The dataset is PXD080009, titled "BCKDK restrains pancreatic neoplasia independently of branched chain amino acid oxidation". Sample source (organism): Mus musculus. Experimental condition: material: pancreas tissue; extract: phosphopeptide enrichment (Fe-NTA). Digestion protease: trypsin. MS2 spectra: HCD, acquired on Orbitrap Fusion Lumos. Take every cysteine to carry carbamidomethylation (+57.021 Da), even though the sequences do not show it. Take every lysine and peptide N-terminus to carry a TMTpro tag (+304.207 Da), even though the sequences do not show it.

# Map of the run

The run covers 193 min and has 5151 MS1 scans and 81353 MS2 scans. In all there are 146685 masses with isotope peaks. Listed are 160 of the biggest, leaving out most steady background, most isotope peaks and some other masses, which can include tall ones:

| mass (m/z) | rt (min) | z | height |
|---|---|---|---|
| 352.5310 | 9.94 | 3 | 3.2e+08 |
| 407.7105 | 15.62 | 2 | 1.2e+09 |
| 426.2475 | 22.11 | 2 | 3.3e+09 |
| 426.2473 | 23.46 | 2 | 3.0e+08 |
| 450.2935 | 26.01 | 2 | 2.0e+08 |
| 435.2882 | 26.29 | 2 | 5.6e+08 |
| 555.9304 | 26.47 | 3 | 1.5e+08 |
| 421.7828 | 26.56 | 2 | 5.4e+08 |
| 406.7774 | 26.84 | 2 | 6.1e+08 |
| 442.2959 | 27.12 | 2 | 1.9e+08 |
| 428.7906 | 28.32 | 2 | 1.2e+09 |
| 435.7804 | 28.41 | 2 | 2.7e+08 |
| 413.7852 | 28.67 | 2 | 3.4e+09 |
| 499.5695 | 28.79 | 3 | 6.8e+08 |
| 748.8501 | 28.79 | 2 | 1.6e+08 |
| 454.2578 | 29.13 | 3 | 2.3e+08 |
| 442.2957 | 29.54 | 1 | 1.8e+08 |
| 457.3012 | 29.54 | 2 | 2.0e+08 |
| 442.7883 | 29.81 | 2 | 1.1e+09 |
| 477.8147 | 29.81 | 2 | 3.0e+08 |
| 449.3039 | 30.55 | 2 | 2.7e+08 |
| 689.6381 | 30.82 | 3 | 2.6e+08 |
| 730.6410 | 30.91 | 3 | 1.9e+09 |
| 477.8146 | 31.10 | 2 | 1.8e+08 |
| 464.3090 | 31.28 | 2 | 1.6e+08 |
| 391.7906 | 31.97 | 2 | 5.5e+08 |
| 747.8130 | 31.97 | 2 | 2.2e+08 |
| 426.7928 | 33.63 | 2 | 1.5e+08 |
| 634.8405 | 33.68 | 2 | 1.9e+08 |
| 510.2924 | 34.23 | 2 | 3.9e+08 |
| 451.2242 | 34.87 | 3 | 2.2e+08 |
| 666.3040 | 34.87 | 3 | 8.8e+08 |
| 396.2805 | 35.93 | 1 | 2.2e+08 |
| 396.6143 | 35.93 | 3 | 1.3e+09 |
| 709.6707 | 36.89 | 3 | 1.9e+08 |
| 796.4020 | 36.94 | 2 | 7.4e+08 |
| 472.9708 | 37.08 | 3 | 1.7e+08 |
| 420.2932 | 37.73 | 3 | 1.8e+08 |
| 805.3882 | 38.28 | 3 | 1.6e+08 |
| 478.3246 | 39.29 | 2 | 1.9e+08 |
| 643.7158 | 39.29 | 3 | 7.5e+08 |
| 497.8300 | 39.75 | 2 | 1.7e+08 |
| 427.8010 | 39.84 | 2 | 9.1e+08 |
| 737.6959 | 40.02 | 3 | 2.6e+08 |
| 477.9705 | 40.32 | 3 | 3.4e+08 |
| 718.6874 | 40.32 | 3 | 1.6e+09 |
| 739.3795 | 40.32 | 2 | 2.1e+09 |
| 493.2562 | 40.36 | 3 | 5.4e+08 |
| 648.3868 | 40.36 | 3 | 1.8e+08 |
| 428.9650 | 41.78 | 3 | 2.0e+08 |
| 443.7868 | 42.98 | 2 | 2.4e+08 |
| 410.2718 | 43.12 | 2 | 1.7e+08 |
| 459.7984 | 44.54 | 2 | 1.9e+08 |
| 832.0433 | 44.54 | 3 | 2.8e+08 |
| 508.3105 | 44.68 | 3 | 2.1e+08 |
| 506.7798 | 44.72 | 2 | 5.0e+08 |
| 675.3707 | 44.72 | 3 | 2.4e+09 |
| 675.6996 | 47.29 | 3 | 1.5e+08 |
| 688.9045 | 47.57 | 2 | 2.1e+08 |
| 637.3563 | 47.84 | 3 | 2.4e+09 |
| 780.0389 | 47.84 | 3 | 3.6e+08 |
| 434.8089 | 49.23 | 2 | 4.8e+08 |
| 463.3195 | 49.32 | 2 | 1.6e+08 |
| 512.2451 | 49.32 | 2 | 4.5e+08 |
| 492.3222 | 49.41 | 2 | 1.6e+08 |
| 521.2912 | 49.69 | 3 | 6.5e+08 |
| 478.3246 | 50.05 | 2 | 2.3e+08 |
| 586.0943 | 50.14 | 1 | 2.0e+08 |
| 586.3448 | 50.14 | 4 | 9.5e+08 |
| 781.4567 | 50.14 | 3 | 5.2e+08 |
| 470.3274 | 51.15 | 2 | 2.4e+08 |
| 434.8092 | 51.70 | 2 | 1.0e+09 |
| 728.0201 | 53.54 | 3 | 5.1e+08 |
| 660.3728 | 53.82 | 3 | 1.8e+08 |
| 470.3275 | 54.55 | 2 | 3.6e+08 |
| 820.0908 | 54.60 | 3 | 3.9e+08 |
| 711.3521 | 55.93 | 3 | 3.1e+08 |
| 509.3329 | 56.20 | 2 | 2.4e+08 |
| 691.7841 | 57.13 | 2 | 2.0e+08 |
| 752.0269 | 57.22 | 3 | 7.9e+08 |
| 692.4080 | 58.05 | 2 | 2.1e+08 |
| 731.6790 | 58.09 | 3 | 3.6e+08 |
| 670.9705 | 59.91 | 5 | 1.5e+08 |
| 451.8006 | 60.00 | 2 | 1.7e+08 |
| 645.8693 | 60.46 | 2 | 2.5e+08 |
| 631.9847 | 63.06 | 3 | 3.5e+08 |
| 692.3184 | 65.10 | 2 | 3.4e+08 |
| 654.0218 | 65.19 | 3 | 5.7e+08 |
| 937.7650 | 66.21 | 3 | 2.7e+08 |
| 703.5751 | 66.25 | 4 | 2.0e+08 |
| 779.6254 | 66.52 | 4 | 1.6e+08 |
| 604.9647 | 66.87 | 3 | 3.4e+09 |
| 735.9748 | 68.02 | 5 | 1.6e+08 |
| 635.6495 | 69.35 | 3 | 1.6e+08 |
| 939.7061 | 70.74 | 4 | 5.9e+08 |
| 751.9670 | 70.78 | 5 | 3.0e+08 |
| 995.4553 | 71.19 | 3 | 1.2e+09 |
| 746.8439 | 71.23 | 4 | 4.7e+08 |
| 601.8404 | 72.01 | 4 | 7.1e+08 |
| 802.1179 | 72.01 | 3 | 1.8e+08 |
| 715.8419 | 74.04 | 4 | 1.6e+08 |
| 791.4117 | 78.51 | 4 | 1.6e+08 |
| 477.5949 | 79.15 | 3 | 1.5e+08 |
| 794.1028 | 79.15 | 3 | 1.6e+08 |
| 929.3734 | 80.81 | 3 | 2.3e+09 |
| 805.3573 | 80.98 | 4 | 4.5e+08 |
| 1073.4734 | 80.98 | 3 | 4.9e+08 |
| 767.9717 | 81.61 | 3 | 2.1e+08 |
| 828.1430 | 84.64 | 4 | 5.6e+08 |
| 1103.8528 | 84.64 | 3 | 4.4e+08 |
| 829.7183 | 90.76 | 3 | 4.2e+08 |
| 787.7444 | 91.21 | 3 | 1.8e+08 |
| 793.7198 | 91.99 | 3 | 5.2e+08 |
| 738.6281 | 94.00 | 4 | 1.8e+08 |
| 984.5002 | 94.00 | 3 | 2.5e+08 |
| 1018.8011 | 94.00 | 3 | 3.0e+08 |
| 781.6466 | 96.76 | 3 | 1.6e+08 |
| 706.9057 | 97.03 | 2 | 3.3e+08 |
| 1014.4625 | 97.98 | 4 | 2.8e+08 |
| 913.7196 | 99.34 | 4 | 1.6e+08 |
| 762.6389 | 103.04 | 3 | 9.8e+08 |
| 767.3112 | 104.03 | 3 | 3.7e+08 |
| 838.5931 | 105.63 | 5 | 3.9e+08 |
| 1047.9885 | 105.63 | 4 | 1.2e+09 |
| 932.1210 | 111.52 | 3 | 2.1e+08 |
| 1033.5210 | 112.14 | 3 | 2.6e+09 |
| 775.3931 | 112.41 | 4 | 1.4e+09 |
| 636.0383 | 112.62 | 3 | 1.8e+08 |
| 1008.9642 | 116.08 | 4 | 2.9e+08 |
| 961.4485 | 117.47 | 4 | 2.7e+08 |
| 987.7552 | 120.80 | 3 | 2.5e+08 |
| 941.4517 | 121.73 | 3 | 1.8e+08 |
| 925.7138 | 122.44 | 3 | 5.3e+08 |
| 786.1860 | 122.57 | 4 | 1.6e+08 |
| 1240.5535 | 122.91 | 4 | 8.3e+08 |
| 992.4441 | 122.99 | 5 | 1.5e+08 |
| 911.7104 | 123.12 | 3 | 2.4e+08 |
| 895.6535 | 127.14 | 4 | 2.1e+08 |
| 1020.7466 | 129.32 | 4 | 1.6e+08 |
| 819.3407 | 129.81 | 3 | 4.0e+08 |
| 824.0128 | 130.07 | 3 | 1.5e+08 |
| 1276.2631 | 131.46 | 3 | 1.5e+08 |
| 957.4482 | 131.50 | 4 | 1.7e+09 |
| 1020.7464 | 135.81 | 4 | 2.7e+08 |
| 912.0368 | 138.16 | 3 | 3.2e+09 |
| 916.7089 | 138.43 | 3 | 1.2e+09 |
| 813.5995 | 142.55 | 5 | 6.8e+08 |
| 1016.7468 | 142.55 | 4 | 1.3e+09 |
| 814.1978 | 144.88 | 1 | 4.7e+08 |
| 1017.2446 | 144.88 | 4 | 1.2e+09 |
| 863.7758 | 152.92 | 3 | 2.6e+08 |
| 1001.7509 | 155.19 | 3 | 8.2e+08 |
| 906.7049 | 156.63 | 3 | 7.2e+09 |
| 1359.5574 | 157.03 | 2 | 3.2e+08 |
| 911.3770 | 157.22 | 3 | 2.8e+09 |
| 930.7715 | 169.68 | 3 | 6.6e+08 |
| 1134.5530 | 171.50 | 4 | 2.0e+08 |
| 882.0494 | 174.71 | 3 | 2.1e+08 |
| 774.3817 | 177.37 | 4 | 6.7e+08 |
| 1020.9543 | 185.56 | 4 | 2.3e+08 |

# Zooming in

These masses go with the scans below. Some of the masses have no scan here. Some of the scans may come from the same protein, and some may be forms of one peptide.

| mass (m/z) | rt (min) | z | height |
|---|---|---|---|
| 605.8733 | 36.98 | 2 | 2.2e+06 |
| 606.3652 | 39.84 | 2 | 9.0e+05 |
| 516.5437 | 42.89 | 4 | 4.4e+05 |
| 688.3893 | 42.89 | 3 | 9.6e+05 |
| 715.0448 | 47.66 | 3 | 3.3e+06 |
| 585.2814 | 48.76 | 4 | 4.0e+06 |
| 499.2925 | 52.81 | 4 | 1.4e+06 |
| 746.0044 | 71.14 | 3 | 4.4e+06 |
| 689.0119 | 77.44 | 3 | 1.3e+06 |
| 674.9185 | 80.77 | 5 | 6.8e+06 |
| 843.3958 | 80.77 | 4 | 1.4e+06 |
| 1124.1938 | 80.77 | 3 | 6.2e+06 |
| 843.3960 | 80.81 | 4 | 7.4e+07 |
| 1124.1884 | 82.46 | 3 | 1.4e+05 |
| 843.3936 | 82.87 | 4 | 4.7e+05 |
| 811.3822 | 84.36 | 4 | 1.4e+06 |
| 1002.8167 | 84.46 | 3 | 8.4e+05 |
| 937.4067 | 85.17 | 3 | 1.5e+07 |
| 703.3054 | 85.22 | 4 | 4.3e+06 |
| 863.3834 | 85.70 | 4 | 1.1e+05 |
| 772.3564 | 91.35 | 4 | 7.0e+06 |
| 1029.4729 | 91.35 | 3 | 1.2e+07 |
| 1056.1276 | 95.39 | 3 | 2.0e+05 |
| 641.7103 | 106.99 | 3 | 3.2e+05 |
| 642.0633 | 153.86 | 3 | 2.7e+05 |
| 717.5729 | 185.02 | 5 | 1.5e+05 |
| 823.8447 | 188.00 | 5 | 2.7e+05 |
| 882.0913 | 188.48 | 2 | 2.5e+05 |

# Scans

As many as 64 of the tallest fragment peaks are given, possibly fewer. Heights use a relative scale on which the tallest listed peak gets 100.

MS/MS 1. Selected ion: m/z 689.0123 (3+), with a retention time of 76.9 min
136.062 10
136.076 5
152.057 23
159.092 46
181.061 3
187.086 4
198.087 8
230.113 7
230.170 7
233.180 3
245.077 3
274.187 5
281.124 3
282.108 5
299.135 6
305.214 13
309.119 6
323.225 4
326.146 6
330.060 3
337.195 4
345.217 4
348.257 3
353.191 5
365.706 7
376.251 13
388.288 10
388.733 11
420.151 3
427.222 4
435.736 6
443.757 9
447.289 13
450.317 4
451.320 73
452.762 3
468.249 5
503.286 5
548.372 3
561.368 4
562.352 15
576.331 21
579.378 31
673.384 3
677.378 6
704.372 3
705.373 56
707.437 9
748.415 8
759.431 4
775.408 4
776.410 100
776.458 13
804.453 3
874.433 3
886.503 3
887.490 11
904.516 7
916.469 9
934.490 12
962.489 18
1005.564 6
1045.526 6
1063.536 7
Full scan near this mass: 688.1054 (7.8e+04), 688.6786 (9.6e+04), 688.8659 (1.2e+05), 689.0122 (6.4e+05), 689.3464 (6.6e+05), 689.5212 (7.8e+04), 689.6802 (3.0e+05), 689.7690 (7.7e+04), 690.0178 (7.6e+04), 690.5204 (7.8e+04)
ID: AAEEAWTQS[Phospho]QQK
Reliability: high
Source protein: DnaJ homolog subfamily C member 1 (Dnajc1, Q61712)
Peak annotations: 159.092 is Imm-W | 230.113 is internal TQ | 305.214 is tag ion | 348.257 is a1+ | 376.251 is b1+ | 388.733 is y4-H3PO4++ | 447.289 is b2+ | 451.320 is y1+ | 452.762 is y5-H3PO4++ | 503.286 is y6-H3PO4++ | 561.368 is y2-H2O+ | 562.352 is y2-NH3+ | 576.331 is b3+ | 579.378 is y2+ | 677.378 is a4+ | 705.373 is b4+ | 707.437 is y3+ | 748.415 is a5+ | 776.410 is b5+ | 776.458 is y4-H3PO4+ | 874.433 is y4+ | 904.516 is y5-H3PO4+ | 934.490 is a6+ | 962.489 is b6+ | 1005.564 is y6-H3PO4+ | 1045.526 is b7-H2O+ | 1063.536 is b7+

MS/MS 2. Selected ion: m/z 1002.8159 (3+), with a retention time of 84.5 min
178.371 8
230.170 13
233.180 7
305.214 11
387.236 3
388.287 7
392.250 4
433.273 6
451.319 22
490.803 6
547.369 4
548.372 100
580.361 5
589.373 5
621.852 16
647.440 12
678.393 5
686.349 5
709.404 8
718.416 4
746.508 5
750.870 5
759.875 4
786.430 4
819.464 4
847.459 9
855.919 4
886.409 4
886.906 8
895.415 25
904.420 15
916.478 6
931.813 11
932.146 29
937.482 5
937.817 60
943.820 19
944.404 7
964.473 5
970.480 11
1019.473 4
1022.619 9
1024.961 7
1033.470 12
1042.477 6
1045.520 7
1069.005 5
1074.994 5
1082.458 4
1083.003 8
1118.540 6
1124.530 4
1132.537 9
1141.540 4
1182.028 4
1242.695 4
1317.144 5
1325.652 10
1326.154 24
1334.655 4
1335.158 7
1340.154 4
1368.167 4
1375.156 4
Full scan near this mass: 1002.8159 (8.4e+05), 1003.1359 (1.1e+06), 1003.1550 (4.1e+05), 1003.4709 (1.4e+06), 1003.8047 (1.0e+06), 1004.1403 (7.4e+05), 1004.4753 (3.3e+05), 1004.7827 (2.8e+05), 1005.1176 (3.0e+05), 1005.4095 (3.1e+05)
ID: QKDFDISEQNDS[Phospho]SDEEK
Reliability: low
Not ruled out: QKDFDISEQNDSS[Phospho]DEEK - low
Positional isomers that this scan does not fully resolve.
Source protein: DnaJ homolog subfamily C member 1 (Dnajc1, Q61712)
Peak annotations for the leading candidate: 305.214 is tag ion | 433.273 is b1+ | 451.319 is y1+ | 490.803 is b3++ | 580.361 is y2+ | 621.852 is b5++ | 678.393 is b6++ | 709.404 is y3+ | 786.430 is b8++ | 1083.003 is b13-H2O++ | 1242.695 is b5+

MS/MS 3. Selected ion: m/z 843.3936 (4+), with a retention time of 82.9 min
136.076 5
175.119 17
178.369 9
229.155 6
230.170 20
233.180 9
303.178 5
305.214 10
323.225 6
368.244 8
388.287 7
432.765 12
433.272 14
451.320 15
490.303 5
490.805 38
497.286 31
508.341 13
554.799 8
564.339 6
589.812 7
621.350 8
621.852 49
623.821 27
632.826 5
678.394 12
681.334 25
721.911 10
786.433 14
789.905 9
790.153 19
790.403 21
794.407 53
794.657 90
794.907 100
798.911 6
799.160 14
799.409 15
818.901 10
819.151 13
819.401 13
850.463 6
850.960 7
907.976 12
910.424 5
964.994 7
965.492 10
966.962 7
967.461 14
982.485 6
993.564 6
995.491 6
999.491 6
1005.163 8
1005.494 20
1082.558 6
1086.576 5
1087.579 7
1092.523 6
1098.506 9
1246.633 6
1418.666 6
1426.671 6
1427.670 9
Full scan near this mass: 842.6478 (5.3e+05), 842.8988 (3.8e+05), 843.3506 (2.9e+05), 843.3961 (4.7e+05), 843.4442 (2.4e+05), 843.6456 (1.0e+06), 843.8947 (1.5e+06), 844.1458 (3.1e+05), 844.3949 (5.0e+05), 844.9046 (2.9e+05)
ID: QKDFDISEQNDS[Phospho]S[Phospho]DEEKQR
Reliability: high
Source protein: DnaJ homolog subfamily C member 1 (Dnajc1, Q61712)
Peak annotations: 175.119 is y1+ | 303.178 is y2+ | 305.214 is tag ion | 368.244 is y3++ | 432.765 is y4++ | 433.272 is b1+ | 490.805 is b3++ | 497.286 is y5++ | 554.799 is y6++ | 564.339 is b4++ | 621.852 is b5++ | 678.394 is b6++ | 721.911 is b7++ | 786.433 is b8++ | 818.901 is prec-H3PO4++++ | 819.151 is prec-H3PO4++++ isotope | 819.401 is prec-H3PO4++++ 2nd isotope | 850.463 is b9++ | 850.960 is b9++ isotope | 964.994 is b11++ | 965.492 is b11++ isotope | 993.564 is y5+

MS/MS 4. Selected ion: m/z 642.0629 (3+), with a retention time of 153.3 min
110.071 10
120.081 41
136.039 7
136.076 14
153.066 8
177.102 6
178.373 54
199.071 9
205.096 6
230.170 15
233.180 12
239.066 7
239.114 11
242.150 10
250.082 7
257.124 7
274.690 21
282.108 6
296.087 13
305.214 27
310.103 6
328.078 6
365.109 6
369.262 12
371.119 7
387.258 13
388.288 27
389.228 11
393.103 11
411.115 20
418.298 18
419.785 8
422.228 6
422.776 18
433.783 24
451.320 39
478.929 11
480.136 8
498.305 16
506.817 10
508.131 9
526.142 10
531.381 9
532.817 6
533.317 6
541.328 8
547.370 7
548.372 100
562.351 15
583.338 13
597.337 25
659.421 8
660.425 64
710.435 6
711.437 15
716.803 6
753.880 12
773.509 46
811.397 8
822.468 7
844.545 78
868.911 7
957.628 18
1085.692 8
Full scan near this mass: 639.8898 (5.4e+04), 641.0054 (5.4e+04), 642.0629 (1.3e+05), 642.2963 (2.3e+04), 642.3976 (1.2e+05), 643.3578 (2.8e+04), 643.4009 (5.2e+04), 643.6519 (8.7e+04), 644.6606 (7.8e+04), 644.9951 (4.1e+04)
ID: LLELALQQYPK
Reliability: high
Source protein: DnaJ homolog subfamily C member 1 (Dnajc1, Q61712)
Peak annotations: 136.076 is Imm-Y | 242.150 is internal LQ | 257.124 is internal QQ | 274.690 is y2++ | 305.214 is tag ion | 418.298 is b1+ | 451.320 is y1+ | 531.381 is b2+ | 548.372 is y2+ | 660.425 is b3+ | 711.437 is y3+ | 773.509 is b4+ | 822.468 is y4-NH3+ | 844.545 is b5+ | 957.628 is b6+ | 1085.692 is b7+

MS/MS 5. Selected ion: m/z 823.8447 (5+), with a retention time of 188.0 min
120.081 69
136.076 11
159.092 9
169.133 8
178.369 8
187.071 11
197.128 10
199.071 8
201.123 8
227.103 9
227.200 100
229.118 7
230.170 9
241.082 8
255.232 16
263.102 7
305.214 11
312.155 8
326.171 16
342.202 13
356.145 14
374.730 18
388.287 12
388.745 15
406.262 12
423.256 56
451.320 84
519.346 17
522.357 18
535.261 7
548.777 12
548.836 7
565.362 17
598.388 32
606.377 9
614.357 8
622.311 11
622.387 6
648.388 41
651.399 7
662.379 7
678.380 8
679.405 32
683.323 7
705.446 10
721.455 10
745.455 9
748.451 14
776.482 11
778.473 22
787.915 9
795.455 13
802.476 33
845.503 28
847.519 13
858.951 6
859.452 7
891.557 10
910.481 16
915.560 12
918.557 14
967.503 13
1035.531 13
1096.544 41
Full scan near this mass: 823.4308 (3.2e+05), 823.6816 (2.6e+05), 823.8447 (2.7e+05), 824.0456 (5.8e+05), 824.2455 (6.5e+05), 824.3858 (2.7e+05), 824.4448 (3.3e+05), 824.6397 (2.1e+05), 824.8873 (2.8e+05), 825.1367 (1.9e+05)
ID: TIEFDGEFAADVLVEFLLDLIEDPVEIVNNK
Reliability: fairly high
Source protein: Calsequestrin-2 (Casq2, O09161)
Peak annotations: 120.081 is Imm-F | 305.214 is tag ion | 312.155 is internal DPV | 326.171 is internal PVE | 342.202 is internal LVE | 406.262 is b1+ | 451.320 is y1+ | 519.346 is b2+ | 565.362 is y2+ | 648.388 is b3+ | 662.379 is y3-NH3+ | 679.405 is y3+ | 778.473 is y4+ | 795.455 is b4+ | 891.557 is y5+ | 910.481 is b5+ | 967.503 is b6+ | 1096.544 is b7+

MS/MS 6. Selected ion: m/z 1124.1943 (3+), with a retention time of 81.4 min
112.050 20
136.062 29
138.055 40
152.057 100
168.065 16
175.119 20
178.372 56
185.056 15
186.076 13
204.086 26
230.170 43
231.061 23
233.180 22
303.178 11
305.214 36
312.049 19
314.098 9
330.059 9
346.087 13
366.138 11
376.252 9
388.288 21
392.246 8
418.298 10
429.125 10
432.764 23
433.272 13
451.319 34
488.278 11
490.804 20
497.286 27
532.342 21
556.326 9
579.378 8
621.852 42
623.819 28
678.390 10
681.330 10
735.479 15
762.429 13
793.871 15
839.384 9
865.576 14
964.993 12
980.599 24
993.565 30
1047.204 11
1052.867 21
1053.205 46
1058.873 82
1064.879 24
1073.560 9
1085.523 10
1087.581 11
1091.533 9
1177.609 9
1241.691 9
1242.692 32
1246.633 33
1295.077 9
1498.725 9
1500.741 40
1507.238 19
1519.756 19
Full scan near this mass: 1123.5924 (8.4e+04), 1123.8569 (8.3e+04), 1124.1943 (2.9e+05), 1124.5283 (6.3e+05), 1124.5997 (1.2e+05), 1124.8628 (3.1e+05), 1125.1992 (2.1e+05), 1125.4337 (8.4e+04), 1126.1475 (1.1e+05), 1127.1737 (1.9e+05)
The same neutral mass as scan 3, at another charge, but 2 min earlier. Recurring here: scan 3's b5++, b6++, b11++, y1+, y2+, y4++, y5+ and y5++.
ID: QKDFDISEQNDS[Phospho]S[Phospho]DEEKQR
Reliability: high
Source protein: DnaJ homolog subfamily C member 1 (Dnajc1, Q61712)
Peak annotations: 175.119 is y1+ | 303.178 is y2+ | 305.214 is tag ion | 432.764 is y4++ | 433.272 is b1+ | 488.278 is y5-H2O++ | 490.804 is b3++ | 497.286 is y5++ | 621.852 is b5++ | 678.390 is b6++ | 735.479 is y3+ | 865.576 is b2+ | 964.993 is b11++ | 980.599 is b3+ | 993.565 is y5+ | 1091.533 is prec-H3PO4+++ | 1177.609 is y7-H3PO4+ | 1242.692 is b5+

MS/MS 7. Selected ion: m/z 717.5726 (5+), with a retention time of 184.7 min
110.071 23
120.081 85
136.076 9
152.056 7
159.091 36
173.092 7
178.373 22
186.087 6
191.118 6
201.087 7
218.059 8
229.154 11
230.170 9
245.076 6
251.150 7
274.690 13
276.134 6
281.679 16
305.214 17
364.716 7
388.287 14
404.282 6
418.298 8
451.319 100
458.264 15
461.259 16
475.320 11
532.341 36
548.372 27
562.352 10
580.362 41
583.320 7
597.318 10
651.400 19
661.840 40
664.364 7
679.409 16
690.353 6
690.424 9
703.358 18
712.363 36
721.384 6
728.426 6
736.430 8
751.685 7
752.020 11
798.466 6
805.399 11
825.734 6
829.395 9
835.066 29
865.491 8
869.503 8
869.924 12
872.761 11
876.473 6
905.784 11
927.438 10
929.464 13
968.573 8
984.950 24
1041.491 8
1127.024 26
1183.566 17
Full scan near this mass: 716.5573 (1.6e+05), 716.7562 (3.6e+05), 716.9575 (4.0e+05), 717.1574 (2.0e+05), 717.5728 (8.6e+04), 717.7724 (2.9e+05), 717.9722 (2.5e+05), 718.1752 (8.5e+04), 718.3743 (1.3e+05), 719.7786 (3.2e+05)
ID: LRPEDMFETWEDDLNGIHIVAFAEK
Reliability: high
Source protein: Calsequestrin-2 (Casq2, O09161)
Peak annotations: 110.071 is Imm-H | 120.081 is Imm-F | 159.091 is Imm-W | 173.092 is internal AE-CO | 201.087 is internal AE | 245.076 is internal ED | 251.150 is internal IH | 281.679 is y2-H2O++ | 305.214 is tag ion | 418.298 is b1+ | 451.319 is y1+ | 458.264 is b5++ | 562.352 is y2-H2O+ | 580.362 is y2+ | 597.318 is b7++ | 651.400 is y3+ | 661.840 is b8++ | 703.358 is b9-H2O++ | 712.363 is b9++ | 798.466 is y4+ | 805.399 is b10++ | 835.066 is b18+++ | 869.503 is y5+ | 869.924 is b11++ | 872.761 is b19+++ | 905.784 is b20+++ | 927.438 is b12++ | 929.464 is b21+++ | 968.573 is y6+ | 984.950 is b13++ | 1041.491 is b14++ | 1127.024 is b16++ | 1183.566 is b17++

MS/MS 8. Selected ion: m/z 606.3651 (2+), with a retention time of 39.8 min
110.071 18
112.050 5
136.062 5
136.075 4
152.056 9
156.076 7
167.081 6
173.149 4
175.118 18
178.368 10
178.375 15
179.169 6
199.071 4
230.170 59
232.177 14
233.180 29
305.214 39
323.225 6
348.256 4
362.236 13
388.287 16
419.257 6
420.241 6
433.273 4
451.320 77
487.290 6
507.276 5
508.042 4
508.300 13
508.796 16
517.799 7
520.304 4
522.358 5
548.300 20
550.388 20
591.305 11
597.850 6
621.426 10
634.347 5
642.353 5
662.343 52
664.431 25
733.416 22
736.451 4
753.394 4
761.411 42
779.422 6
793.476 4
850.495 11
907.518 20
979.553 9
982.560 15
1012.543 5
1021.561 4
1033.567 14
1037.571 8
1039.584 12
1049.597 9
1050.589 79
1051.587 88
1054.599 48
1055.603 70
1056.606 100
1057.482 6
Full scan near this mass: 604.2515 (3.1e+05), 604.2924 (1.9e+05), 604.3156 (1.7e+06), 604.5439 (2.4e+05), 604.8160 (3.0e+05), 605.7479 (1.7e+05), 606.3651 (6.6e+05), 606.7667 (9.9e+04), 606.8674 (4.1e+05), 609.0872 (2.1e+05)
ID: GGGN[Deamidated]AVK
Reliability: high
Source protein: Peptidyl-prolyl cis-trans isomerase NIMA-interacting 4 (Pin4, Q9CWW6)
Peak annotations: 305.214 is tag ion | 362.236 is b1+ | 419.257 is b2+ | 451.320 is y1+ | 550.388 is y2+ | 591.305 is b4+ | 597.850 is prec-NH3++ | 621.426 is y3+ | 634.347 is a5+ | 662.343 is b5+ | 733.416 is a6+ | 736.451 is y4+ | 761.411 is b6+ | 793.476 is y5+ | 850.495 is y6+

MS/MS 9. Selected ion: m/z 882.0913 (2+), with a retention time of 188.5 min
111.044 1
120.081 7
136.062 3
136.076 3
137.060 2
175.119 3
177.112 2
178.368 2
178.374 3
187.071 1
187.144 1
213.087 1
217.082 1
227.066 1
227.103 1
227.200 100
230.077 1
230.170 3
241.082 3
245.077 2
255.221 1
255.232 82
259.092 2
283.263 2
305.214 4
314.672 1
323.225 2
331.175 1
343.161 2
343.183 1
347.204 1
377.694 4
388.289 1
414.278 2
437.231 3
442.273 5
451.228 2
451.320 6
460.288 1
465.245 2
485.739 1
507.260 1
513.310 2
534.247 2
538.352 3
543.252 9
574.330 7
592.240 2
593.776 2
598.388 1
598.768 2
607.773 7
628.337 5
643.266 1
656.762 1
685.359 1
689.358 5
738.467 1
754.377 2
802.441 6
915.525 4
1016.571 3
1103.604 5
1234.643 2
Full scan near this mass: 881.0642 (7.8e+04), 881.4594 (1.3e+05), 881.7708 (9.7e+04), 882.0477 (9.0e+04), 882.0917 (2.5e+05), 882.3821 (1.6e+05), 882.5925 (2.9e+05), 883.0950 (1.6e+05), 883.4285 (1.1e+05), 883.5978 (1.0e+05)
ID: unknown

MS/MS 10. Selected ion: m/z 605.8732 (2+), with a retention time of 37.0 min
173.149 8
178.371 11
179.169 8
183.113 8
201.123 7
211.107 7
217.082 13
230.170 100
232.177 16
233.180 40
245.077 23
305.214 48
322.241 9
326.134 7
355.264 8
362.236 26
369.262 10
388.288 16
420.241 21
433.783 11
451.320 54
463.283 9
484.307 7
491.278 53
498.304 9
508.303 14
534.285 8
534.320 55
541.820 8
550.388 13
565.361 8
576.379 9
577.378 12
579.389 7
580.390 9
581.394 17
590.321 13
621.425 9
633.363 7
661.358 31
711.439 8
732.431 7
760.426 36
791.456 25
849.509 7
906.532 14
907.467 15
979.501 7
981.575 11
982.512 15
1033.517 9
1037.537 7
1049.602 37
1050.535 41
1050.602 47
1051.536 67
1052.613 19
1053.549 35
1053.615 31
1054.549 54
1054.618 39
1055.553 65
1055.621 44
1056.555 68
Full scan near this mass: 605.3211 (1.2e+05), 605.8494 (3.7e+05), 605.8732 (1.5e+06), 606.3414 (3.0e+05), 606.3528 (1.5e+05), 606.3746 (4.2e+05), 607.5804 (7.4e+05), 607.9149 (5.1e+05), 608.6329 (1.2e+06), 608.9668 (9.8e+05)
Compared with scan 8, the neutral mass is about 0.98 Da lighter. Shared peaks include that scan's b1+, y1+, y2+ and y3+. Shifted by that mass: that scan's b4+ to 590.321, b5+ to 661.358, b6+ to 760.426, y6+ to 849.509.
ID: GGGNAVK
Reliability: fairly high
Source protein: Peptidyl-prolyl cis-trans isomerase NIMA-interacting 4 (Pin4, Q9CWW6)
Peak annotations: 305.214 is tag ion | 362.236 is b1+ | 451.320 is y1+ | 550.388 is y2+ | 590.321 is b4+ | 621.425 is y3+ | 633.363 is a5+ | 661.358 is b5+ | 732.431 is a6+ | 760.426 is b6+ | 849.509 is y6+

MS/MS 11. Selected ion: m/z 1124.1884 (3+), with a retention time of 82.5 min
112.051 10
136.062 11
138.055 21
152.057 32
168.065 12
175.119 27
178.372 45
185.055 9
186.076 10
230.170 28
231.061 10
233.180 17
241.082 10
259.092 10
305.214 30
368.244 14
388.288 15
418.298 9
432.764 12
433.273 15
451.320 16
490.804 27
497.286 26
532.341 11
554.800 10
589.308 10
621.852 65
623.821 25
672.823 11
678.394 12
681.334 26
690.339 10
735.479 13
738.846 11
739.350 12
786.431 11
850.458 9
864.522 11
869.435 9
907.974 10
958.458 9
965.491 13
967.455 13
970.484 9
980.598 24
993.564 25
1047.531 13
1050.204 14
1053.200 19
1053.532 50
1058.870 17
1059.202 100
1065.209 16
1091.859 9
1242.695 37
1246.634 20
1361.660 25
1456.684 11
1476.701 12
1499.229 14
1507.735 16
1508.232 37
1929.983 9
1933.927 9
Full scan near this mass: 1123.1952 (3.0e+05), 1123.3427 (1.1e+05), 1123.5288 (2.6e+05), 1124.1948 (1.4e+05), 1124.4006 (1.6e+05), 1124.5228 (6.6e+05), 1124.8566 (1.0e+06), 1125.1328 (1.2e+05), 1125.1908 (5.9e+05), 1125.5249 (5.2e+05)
Same neutral mass as scan 3, in a different charge state and at about the same time. The peaks in common include that scan's b8++, b9++, y1+, y3++, y4++, y5+, y5++ and y6++.
ID: QKDFDISEQNDS[Phospho]S[Phospho]DEEKQR
Reliability: high
Source protein: DnaJ homolog subfamily C member 1 (Dnajc1, Q61712)
Peak annotations: 175.119 is y1+ | 305.214 is tag ion | 368.244 is y3++ | 432.764 is y4++ | 433.273 is b1+ | 490.804 is b3++ | 497.286 is y5++ | 554.800 is y6++ | 589.308 is y7-H3PO4++ | 621.852 is b5++ | 678.394 is b6++ | 735.479 is y3+ | 786.431 is b8++ | 850.458 is b9++ | 864.522 is y4+ | 980.598 is b3+ | 993.564 is y5+ | 1242.695 is b5+

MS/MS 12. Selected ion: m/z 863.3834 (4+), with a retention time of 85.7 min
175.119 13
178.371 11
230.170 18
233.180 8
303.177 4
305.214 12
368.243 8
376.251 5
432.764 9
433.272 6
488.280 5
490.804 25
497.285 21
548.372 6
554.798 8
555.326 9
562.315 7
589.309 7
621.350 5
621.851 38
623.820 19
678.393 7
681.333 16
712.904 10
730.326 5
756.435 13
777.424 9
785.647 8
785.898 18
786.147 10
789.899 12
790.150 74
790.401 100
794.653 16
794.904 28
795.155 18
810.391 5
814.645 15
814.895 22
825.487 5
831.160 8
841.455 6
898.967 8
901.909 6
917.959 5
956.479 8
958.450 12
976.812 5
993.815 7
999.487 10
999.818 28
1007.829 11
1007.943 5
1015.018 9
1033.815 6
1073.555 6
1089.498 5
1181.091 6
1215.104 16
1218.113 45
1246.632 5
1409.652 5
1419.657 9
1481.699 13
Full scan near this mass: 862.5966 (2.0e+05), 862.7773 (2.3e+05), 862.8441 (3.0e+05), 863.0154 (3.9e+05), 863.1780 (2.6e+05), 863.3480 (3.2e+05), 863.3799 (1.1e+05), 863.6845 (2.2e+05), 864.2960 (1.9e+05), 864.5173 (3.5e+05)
Relative to scan 6, the neutral mass is about 79.94 Da heavier. Recurring here: scan 6's b1+, b3++, b5++, b6++, y1+, y2+, y4++ and y5++.
ID: QKDFDIS[Phospho]EQNDS[Phospho]S[Phospho]DEEKQR
Reliability: high
Source protein: DnaJ homolog subfamily C member 1 (Dnajc1, Q61712)
Peak annotations: 175.119 is y1+ | 303.177 is y2+ | 305.214 is tag ion | 368.243 is y3++ | 432.764 is y4++ | 433.272 is b1+ | 488.280 is y5-H2O++ | 490.804 is b3++ | 497.285 is y5++ | 554.798 is y6++ | 589.309 is y7-H3PO4++ | 621.851 is b5++ | 678.393 is b6++ | 712.904 is b7-H3PO4++ | 730.326 is y9-H3PO4++ | 777.424 is b8-H3PO4++ | 841.455 is b9-H3PO4++

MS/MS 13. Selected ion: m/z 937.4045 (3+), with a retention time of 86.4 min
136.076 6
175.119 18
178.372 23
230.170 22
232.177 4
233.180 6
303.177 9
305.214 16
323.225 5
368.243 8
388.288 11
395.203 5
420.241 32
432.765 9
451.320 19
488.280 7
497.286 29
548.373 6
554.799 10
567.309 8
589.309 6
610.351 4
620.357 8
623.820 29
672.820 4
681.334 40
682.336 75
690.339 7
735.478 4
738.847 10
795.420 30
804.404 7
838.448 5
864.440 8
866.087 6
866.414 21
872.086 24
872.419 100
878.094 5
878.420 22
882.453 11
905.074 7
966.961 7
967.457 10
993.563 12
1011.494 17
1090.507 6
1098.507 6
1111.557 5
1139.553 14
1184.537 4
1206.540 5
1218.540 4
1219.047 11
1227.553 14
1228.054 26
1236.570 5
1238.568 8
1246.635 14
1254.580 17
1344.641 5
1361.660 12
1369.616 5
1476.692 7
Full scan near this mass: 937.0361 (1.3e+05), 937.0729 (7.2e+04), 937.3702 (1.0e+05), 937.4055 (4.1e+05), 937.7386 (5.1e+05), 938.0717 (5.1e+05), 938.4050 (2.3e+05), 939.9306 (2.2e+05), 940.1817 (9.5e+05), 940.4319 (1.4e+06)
Compared with scan 11, the neutral mass is about 560.35 Da lighter. Shared peaks include that scan's y1+, y3+, y3++, y4++, y5+, y5++ and y6++. Moved by the same mass: that scan's b3+ to 420.241 (b1+ here), b5+ to 682.336 (b3+ here).
ID: DFDISEQNDS[Phospho]S[Phospho]DEEKQR
Reliability: high
Source protein: DnaJ homolog subfamily C member 1 (Dnajc1, Q61712)
Peak annotations: 175.119 is y1+ | 303.177 is y2+ | 305.214 is tag ion | 368.243 is y3++ | 420.241 is b1+ | 432.765 is y4++ | 488.280 is y5-H2O++ | 497.286 is y5++ | 554.799 is y6++ | 567.309 is b2+ | 589.309 is y7-H3PO4++ | 682.336 is b3+ | 735.478 is y3+ | 795.420 is b4+ | 864.440 is b5-H2O+ | 882.453 is b5+ | 993.563 is y5+ | 1011.494 is b6+ | 1111.557 is a7+ | 1139.553 is b7+ | 1236.570 is b8-NH3+

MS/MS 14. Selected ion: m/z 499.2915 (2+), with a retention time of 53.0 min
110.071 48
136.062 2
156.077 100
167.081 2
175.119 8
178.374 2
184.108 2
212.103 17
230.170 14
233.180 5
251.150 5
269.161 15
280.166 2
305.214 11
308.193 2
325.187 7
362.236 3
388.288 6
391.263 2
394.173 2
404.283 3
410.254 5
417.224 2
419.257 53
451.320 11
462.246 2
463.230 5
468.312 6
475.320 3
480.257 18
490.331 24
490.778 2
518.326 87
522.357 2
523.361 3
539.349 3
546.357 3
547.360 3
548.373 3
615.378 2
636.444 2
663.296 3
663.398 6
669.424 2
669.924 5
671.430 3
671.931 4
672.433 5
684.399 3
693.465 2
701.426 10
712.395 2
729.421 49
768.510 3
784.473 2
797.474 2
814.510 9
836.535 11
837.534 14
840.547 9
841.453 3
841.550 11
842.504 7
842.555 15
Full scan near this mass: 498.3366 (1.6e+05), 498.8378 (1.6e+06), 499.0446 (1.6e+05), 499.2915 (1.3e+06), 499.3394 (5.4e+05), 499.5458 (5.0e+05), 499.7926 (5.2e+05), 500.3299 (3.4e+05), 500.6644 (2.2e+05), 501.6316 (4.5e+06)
ID: unknown

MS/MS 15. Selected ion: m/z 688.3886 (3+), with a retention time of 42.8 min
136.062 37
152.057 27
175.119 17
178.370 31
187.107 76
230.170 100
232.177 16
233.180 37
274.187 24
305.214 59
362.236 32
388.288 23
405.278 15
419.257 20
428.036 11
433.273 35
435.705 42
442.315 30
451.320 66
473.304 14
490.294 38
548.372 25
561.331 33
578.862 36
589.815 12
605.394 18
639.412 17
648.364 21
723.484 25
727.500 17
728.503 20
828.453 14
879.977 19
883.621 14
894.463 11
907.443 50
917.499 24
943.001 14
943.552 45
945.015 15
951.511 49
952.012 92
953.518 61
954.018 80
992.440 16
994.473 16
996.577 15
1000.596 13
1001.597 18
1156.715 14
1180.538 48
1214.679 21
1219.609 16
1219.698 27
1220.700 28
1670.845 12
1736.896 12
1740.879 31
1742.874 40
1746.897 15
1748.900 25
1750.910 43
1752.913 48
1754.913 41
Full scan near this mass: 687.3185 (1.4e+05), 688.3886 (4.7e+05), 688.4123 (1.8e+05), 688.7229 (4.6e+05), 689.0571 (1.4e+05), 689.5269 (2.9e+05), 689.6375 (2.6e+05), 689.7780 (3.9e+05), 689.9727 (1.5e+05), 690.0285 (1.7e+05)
ID: GGAASGSDSADKK
Reliability: high
Source protein: Peptidyl-prolyl cis-trans isomerase NIMA-interacting 4 (Pin4, Q9CWW6)
Peak annotations: 305.214 is tag ion | 362.236 is b1+ | 419.257 is b2+ | 442.315 is y2++ | 451.320 is y1+ | 490.294 is b3+ | 561.331 is b4+ | 578.862 is y5++ | 648.364 is b5+ | 883.621 is y2+ | 907.443 is b8+ | 994.473 is b9+ | 1156.715 is y5+ | 1180.538 is b11+

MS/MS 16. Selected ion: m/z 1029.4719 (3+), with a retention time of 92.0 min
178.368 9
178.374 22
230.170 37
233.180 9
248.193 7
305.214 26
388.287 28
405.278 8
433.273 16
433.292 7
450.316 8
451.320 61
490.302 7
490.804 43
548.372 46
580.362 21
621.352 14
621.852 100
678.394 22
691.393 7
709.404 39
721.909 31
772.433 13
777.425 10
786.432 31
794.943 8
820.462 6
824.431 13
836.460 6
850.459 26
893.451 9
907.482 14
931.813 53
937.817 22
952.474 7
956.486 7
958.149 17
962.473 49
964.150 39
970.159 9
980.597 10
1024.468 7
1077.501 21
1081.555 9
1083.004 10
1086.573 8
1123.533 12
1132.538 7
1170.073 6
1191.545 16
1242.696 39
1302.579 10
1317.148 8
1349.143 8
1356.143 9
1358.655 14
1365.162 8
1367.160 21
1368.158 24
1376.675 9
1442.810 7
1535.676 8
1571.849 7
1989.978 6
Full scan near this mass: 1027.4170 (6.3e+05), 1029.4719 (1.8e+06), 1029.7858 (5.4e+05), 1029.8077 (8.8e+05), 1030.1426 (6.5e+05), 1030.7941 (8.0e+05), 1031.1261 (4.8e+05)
Against scan 11, the neutral mass is about 284.15 Da lighter. Shared peaks include that scan's b1+, b3+, b3++, b5+, b5++, b6++, b8++ and b9++. Moved by the same mass: scan 11's y3+ to 451.320 (y1+ here), y4+ to 580.362 (y2+ here), y5+ to 709.404 (y3+ here).
ID: QKDFDISEQNDS[Phospho]S[Phospho]DEEK
Reliability: high
Source protein: DnaJ homolog subfamily C member 1 (Dnajc1, Q61712)
Peak annotations: 305.214 is tag ion | 405.278 is a1+ | 433.273 is b1+ | 433.292 is b2++ | 451.320 is y1+ | 490.804 is b3++ | 580.362 is y2+ | 621.852 is b5++ | 678.394 is b6++ | 691.393 is y3-H2O+ | 709.404 is y3+ | 721.909 is b7++ | 777.425 is b8-H2O++ | 786.432 is b8++ | 824.431 is y4+ | 850.459 is b9++ | 893.451 is y5-H3PO4+ | 907.482 is b10++ | 956.486 is b11-NH3++ | 980.597 is b3+ | 1083.004 is b13-H3PO4++ | 1242.696 is b5+ | 1442.810 is b7+ | 1571.849 is b8+

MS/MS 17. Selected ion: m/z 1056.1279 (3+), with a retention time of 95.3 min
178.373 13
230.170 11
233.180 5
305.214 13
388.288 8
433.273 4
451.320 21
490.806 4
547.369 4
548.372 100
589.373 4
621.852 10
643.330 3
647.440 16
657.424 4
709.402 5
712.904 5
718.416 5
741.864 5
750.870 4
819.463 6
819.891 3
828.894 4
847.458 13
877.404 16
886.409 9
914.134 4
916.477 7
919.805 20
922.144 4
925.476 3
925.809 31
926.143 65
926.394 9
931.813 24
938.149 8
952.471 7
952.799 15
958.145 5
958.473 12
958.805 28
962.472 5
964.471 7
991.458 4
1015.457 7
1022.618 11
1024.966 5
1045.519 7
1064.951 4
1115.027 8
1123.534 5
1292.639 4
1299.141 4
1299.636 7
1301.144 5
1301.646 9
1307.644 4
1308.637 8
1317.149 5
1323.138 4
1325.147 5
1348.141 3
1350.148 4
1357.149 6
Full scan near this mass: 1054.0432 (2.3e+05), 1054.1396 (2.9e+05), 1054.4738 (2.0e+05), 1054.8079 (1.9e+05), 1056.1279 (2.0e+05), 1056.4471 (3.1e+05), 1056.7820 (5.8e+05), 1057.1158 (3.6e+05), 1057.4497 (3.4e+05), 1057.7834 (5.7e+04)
Against scan 16, this peptide measures about 79.97 Da heavier. Recurring here: that scan's b1+, b3++, b5++, y1+ and y3+.
ID: QKDFDIS[Phospho]EQNDS[Phospho]S[Phospho]DEEK
Reliability: medium
Source protein: DnaJ homolog subfamily C member 1 (Dnajc1, Q61712), if the peptide is right
Peak annotations: 305.214 is tag ion | 433.273 is b1+ | 451.320 is y1+ | 490.806 is b3++ | 621.852 is b5++ | 709.402 is y3+ | 712.904 is b7-H3PO4++

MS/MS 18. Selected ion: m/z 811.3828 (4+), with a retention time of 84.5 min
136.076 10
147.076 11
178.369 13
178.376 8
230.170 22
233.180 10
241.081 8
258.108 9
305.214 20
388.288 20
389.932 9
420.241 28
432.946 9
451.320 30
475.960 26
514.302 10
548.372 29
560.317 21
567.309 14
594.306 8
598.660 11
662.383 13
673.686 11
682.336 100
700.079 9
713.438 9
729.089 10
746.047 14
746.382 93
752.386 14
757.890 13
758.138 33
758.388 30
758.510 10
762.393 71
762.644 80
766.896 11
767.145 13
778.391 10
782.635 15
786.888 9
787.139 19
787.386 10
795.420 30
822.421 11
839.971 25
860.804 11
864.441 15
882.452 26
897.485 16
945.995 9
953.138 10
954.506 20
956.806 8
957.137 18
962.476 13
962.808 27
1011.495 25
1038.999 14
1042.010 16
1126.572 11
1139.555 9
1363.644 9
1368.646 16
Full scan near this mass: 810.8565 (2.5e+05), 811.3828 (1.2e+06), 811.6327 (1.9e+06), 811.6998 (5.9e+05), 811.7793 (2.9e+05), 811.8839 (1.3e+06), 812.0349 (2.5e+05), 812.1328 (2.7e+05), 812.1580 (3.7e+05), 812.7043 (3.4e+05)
Against scan 13, this peptide measures about 432.31 Da heavier. Shared peaks include scan 13's b1+, b2+, b3+, b4+, b5+, b6+ and b7+. Moved by the same mass, divided by the ion's charge: that scan's y5++ to 713.438 (y6++ here).
ID: DFDISEQNDS[Phospho]S[Phospho]DEEKQRK
Reliability: high
Source protein: DnaJ homolog subfamily C member 1 (Dnajc1, Q61712)
Peak annotations: 305.214 is tag ion | 389.932 is y4+++ | 420.241 is b1+ | 432.946 is y5+++ | 451.320 is y1+ | 475.960 is y6+++ | 514.302 is y7+++ | 567.309 is b2+ | 682.336 is b3+ | 713.438 is y6++ | 786.888 is prec-H3PO4++++ | 787.139 is prec-H3PO4++++ isotope | 787.386 is prec-H3PO4++++ 2nd isotope | 795.420 is b4+ | 864.441 is b5-H2O+ | 882.452 is b5+ | 1011.495 is b6+ | 1139.555 is b7+

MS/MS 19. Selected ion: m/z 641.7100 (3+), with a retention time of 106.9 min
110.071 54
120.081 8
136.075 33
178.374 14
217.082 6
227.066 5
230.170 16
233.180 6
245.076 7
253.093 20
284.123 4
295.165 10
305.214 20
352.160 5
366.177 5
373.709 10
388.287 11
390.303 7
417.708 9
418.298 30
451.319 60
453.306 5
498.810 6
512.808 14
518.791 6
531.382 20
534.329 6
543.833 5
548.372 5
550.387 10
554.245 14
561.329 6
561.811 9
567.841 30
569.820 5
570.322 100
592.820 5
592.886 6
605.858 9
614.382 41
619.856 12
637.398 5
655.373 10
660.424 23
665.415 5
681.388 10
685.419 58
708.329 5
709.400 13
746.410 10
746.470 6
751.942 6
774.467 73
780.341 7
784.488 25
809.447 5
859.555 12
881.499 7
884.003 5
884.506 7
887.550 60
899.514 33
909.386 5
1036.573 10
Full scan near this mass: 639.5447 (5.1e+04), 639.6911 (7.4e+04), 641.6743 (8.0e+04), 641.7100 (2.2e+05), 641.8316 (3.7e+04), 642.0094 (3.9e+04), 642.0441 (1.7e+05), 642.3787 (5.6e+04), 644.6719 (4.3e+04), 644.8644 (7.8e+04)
ID: IIENLHDVAYK
Reliability: high
Source protein: Cytochrome b-c1 complex subunit 2, mitochondrial (Uqcrc2, Q9DB77)
Peak annotations: 110.071 is Imm-H | 136.075 is Imm-Y | 253.093 is internal HD | 305.214 is tag ion | 352.160 is internal HDV | 366.177 is internal LHD | 390.303 is a1+ | 418.298 is b1+ | 451.319 is y1+ | 512.808 is b6++ | 518.791 is y6++ | 531.382 is b2+ | 561.811 is b7-NH3++ | 570.322 is b7++ | 614.382 is y2+ | 619.856 is b8++ | 655.373 is b9++ | 660.424 is b3+ | 685.419 is y3+ | 746.470 is a4+ | 774.467 is b4+ | 784.488 is y4+ | 859.555 is a5+ | 881.499 is y5-H2O+ | 887.550 is b5+ | 899.514 is y5+ | 1036.573 is y6+

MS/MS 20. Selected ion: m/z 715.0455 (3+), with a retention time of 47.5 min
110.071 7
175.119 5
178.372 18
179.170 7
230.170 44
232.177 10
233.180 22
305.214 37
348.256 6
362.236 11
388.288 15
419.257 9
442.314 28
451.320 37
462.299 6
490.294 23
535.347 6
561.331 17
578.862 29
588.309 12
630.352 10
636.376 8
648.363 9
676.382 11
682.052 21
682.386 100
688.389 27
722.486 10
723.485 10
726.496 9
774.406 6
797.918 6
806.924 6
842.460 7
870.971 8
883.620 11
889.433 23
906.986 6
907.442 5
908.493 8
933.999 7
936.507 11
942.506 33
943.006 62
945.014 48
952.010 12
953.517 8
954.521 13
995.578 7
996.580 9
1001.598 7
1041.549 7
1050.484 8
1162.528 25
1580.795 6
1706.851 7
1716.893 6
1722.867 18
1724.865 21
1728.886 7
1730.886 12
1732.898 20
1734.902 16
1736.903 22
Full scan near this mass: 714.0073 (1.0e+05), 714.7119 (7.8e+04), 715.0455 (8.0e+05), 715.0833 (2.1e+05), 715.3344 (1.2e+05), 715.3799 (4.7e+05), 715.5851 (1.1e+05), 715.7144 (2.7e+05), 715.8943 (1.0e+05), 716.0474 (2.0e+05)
Against scan 15, the neutral mass is about 79.97 Da heavier. The peaks in common include that scan's b2+, b3+, b4+, b5+, y1+, y2+, y2++ and y5++.
ID: GGAASGS[Phospho]DSADKK
Reliability: fairly high
Not ruled out: GGAAS[Phospho]GSDSADKK - very low
Positional isomers that this scan does not fully resolve.
Source protein: Peptidyl-prolyl cis-trans isomerase NIMA-interacting 4 (Pin4, Q9CWW6)
Peak annotations for the leading candidate: 305.214 is tag ion | 362.236 is b1+ | 419.257 is b2+ | 442.314 is y2++ | 451.320 is y1+ | 462.299 is a3+ | 490.294 is b3+ | 535.347 is y4++ | 561.331 is b4+ | 578.862 is y5++ | 630.352 is b5-H2O+ | 636.376 is y6++ | 648.363 is b5+ | 682.386 is prec-H3PO4+++ | 774.406 is b7-H3PO4+ | 797.918 is b12-H3PO4++ | 842.460 is y12-H3PO4++ | 883.620 is y2+ | 889.433 is b8-H3PO4+ | 1162.528 is b11-H3PO4+ | 1706.851 is y11-H2O+ | 1724.865 is y11+

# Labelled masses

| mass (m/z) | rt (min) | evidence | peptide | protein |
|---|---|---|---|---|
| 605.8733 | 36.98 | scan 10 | GGGNAVK | Pin4 |
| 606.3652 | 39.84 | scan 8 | GGGN[Deamidated]AVK | Pin4 |
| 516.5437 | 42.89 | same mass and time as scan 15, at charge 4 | GGAASGSDSADKK | Pin4 |
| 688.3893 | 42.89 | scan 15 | GGAASGSDSADKK | Pin4 |
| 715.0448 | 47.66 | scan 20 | GGAASGS[Phospho]DSADKK (site uncertain) | Pin4 |
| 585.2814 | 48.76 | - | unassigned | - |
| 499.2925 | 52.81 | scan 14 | unassigned | - |
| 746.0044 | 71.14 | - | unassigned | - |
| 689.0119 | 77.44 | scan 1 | AAEEAWTQS[Phospho]QQK | Dnajc1 |
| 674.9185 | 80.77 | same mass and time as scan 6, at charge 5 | QKDFDISEQNDS[Phospho]S[Phospho]DEEKQR | Dnajc1 |
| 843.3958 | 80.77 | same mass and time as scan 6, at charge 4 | QKDFDISEQNDS[Phospho]S[Phospho]DEEKQR | Dnajc1 |
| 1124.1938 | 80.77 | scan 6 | QKDFDISEQNDS[Phospho]S[Phospho]DEEKQR | Dnajc1 |
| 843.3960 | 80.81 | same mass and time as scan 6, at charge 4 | QKDFDISEQNDS[Phospho]S[Phospho]DEEKQR | Dnajc1 |
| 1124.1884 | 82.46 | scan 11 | QKDFDISEQNDS[Phospho]S[Phospho]DEEKQR | Dnajc1 |
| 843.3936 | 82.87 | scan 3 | QKDFDISEQNDS[Phospho]S[Phospho]DEEKQR | Dnajc1 |
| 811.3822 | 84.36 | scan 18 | DFDISEQNDS[Phospho]S[Phospho]DEEKQRK | Dnajc1 |
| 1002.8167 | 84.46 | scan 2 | QKDFDISEQNDS[Phospho]SDEEK (site uncertain) | Dnajc1 |
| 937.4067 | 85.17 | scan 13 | DFDISEQNDS[Phospho]S[Phospho]DEEKQR | Dnajc1 |
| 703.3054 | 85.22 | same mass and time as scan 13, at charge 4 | DFDISEQNDS[Phospho]S[Phospho]DEEKQR | Dnajc1 |
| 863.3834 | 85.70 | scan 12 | QKDFDIS[Phospho]EQNDS[Phospho]S[Phospho]DEEKQR | Dnajc1 |
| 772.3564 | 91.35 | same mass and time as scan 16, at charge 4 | QKDFDISEQNDS[Phospho]S[Phospho]DEEK | Dnajc1 |
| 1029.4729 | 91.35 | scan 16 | QKDFDISEQNDS[Phospho]S[Phospho]DEEK | Dnajc1 |
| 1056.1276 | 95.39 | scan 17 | QKDFDIS[Phospho]EQNDS[Phospho]S[Phospho]DEEK (uncertain) | Dnajc1, if the peptide is right |
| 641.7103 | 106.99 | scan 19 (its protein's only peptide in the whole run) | IIENLHDVAYK | Uqcrc2 (rests on one peptide) |
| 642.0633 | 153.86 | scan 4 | LLELALQQYPK | Dnajc1 |
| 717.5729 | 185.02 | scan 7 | LRPEDMFETWEDDLNGIHIVAFAEK | Casq2 |
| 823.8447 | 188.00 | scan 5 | TIEFDGEFAADVLVEFLLDLIEDPVEIVNNK | Casq2 |
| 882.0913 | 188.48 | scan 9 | unassigned | - |

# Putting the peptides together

- Scans 1, 2, 3, 4, 6, 11, 12, 13, 16 and 18: 6 peptides of DnaJ homolog subfamily C member 1 (Dnajc1, Q61712). These scans cover residues 466-485 and 490-512 of its 552 residues. Scan 17 may belong here too.
- Scans 5 and 7: 2 peptides of Calsequestrin-2 (Casq2, O09161). These scans cover residues 122-152 and 252-276 of its 415 residues.
- Scans 8, 10, 15 and 20: 2 peptides of Peptidyl-prolyl cis-trans isomerase NIMA-interacting 4 (Pin4, Q9CWW6). These scans cover residues 15-27 and 33-39 of its 131 residues.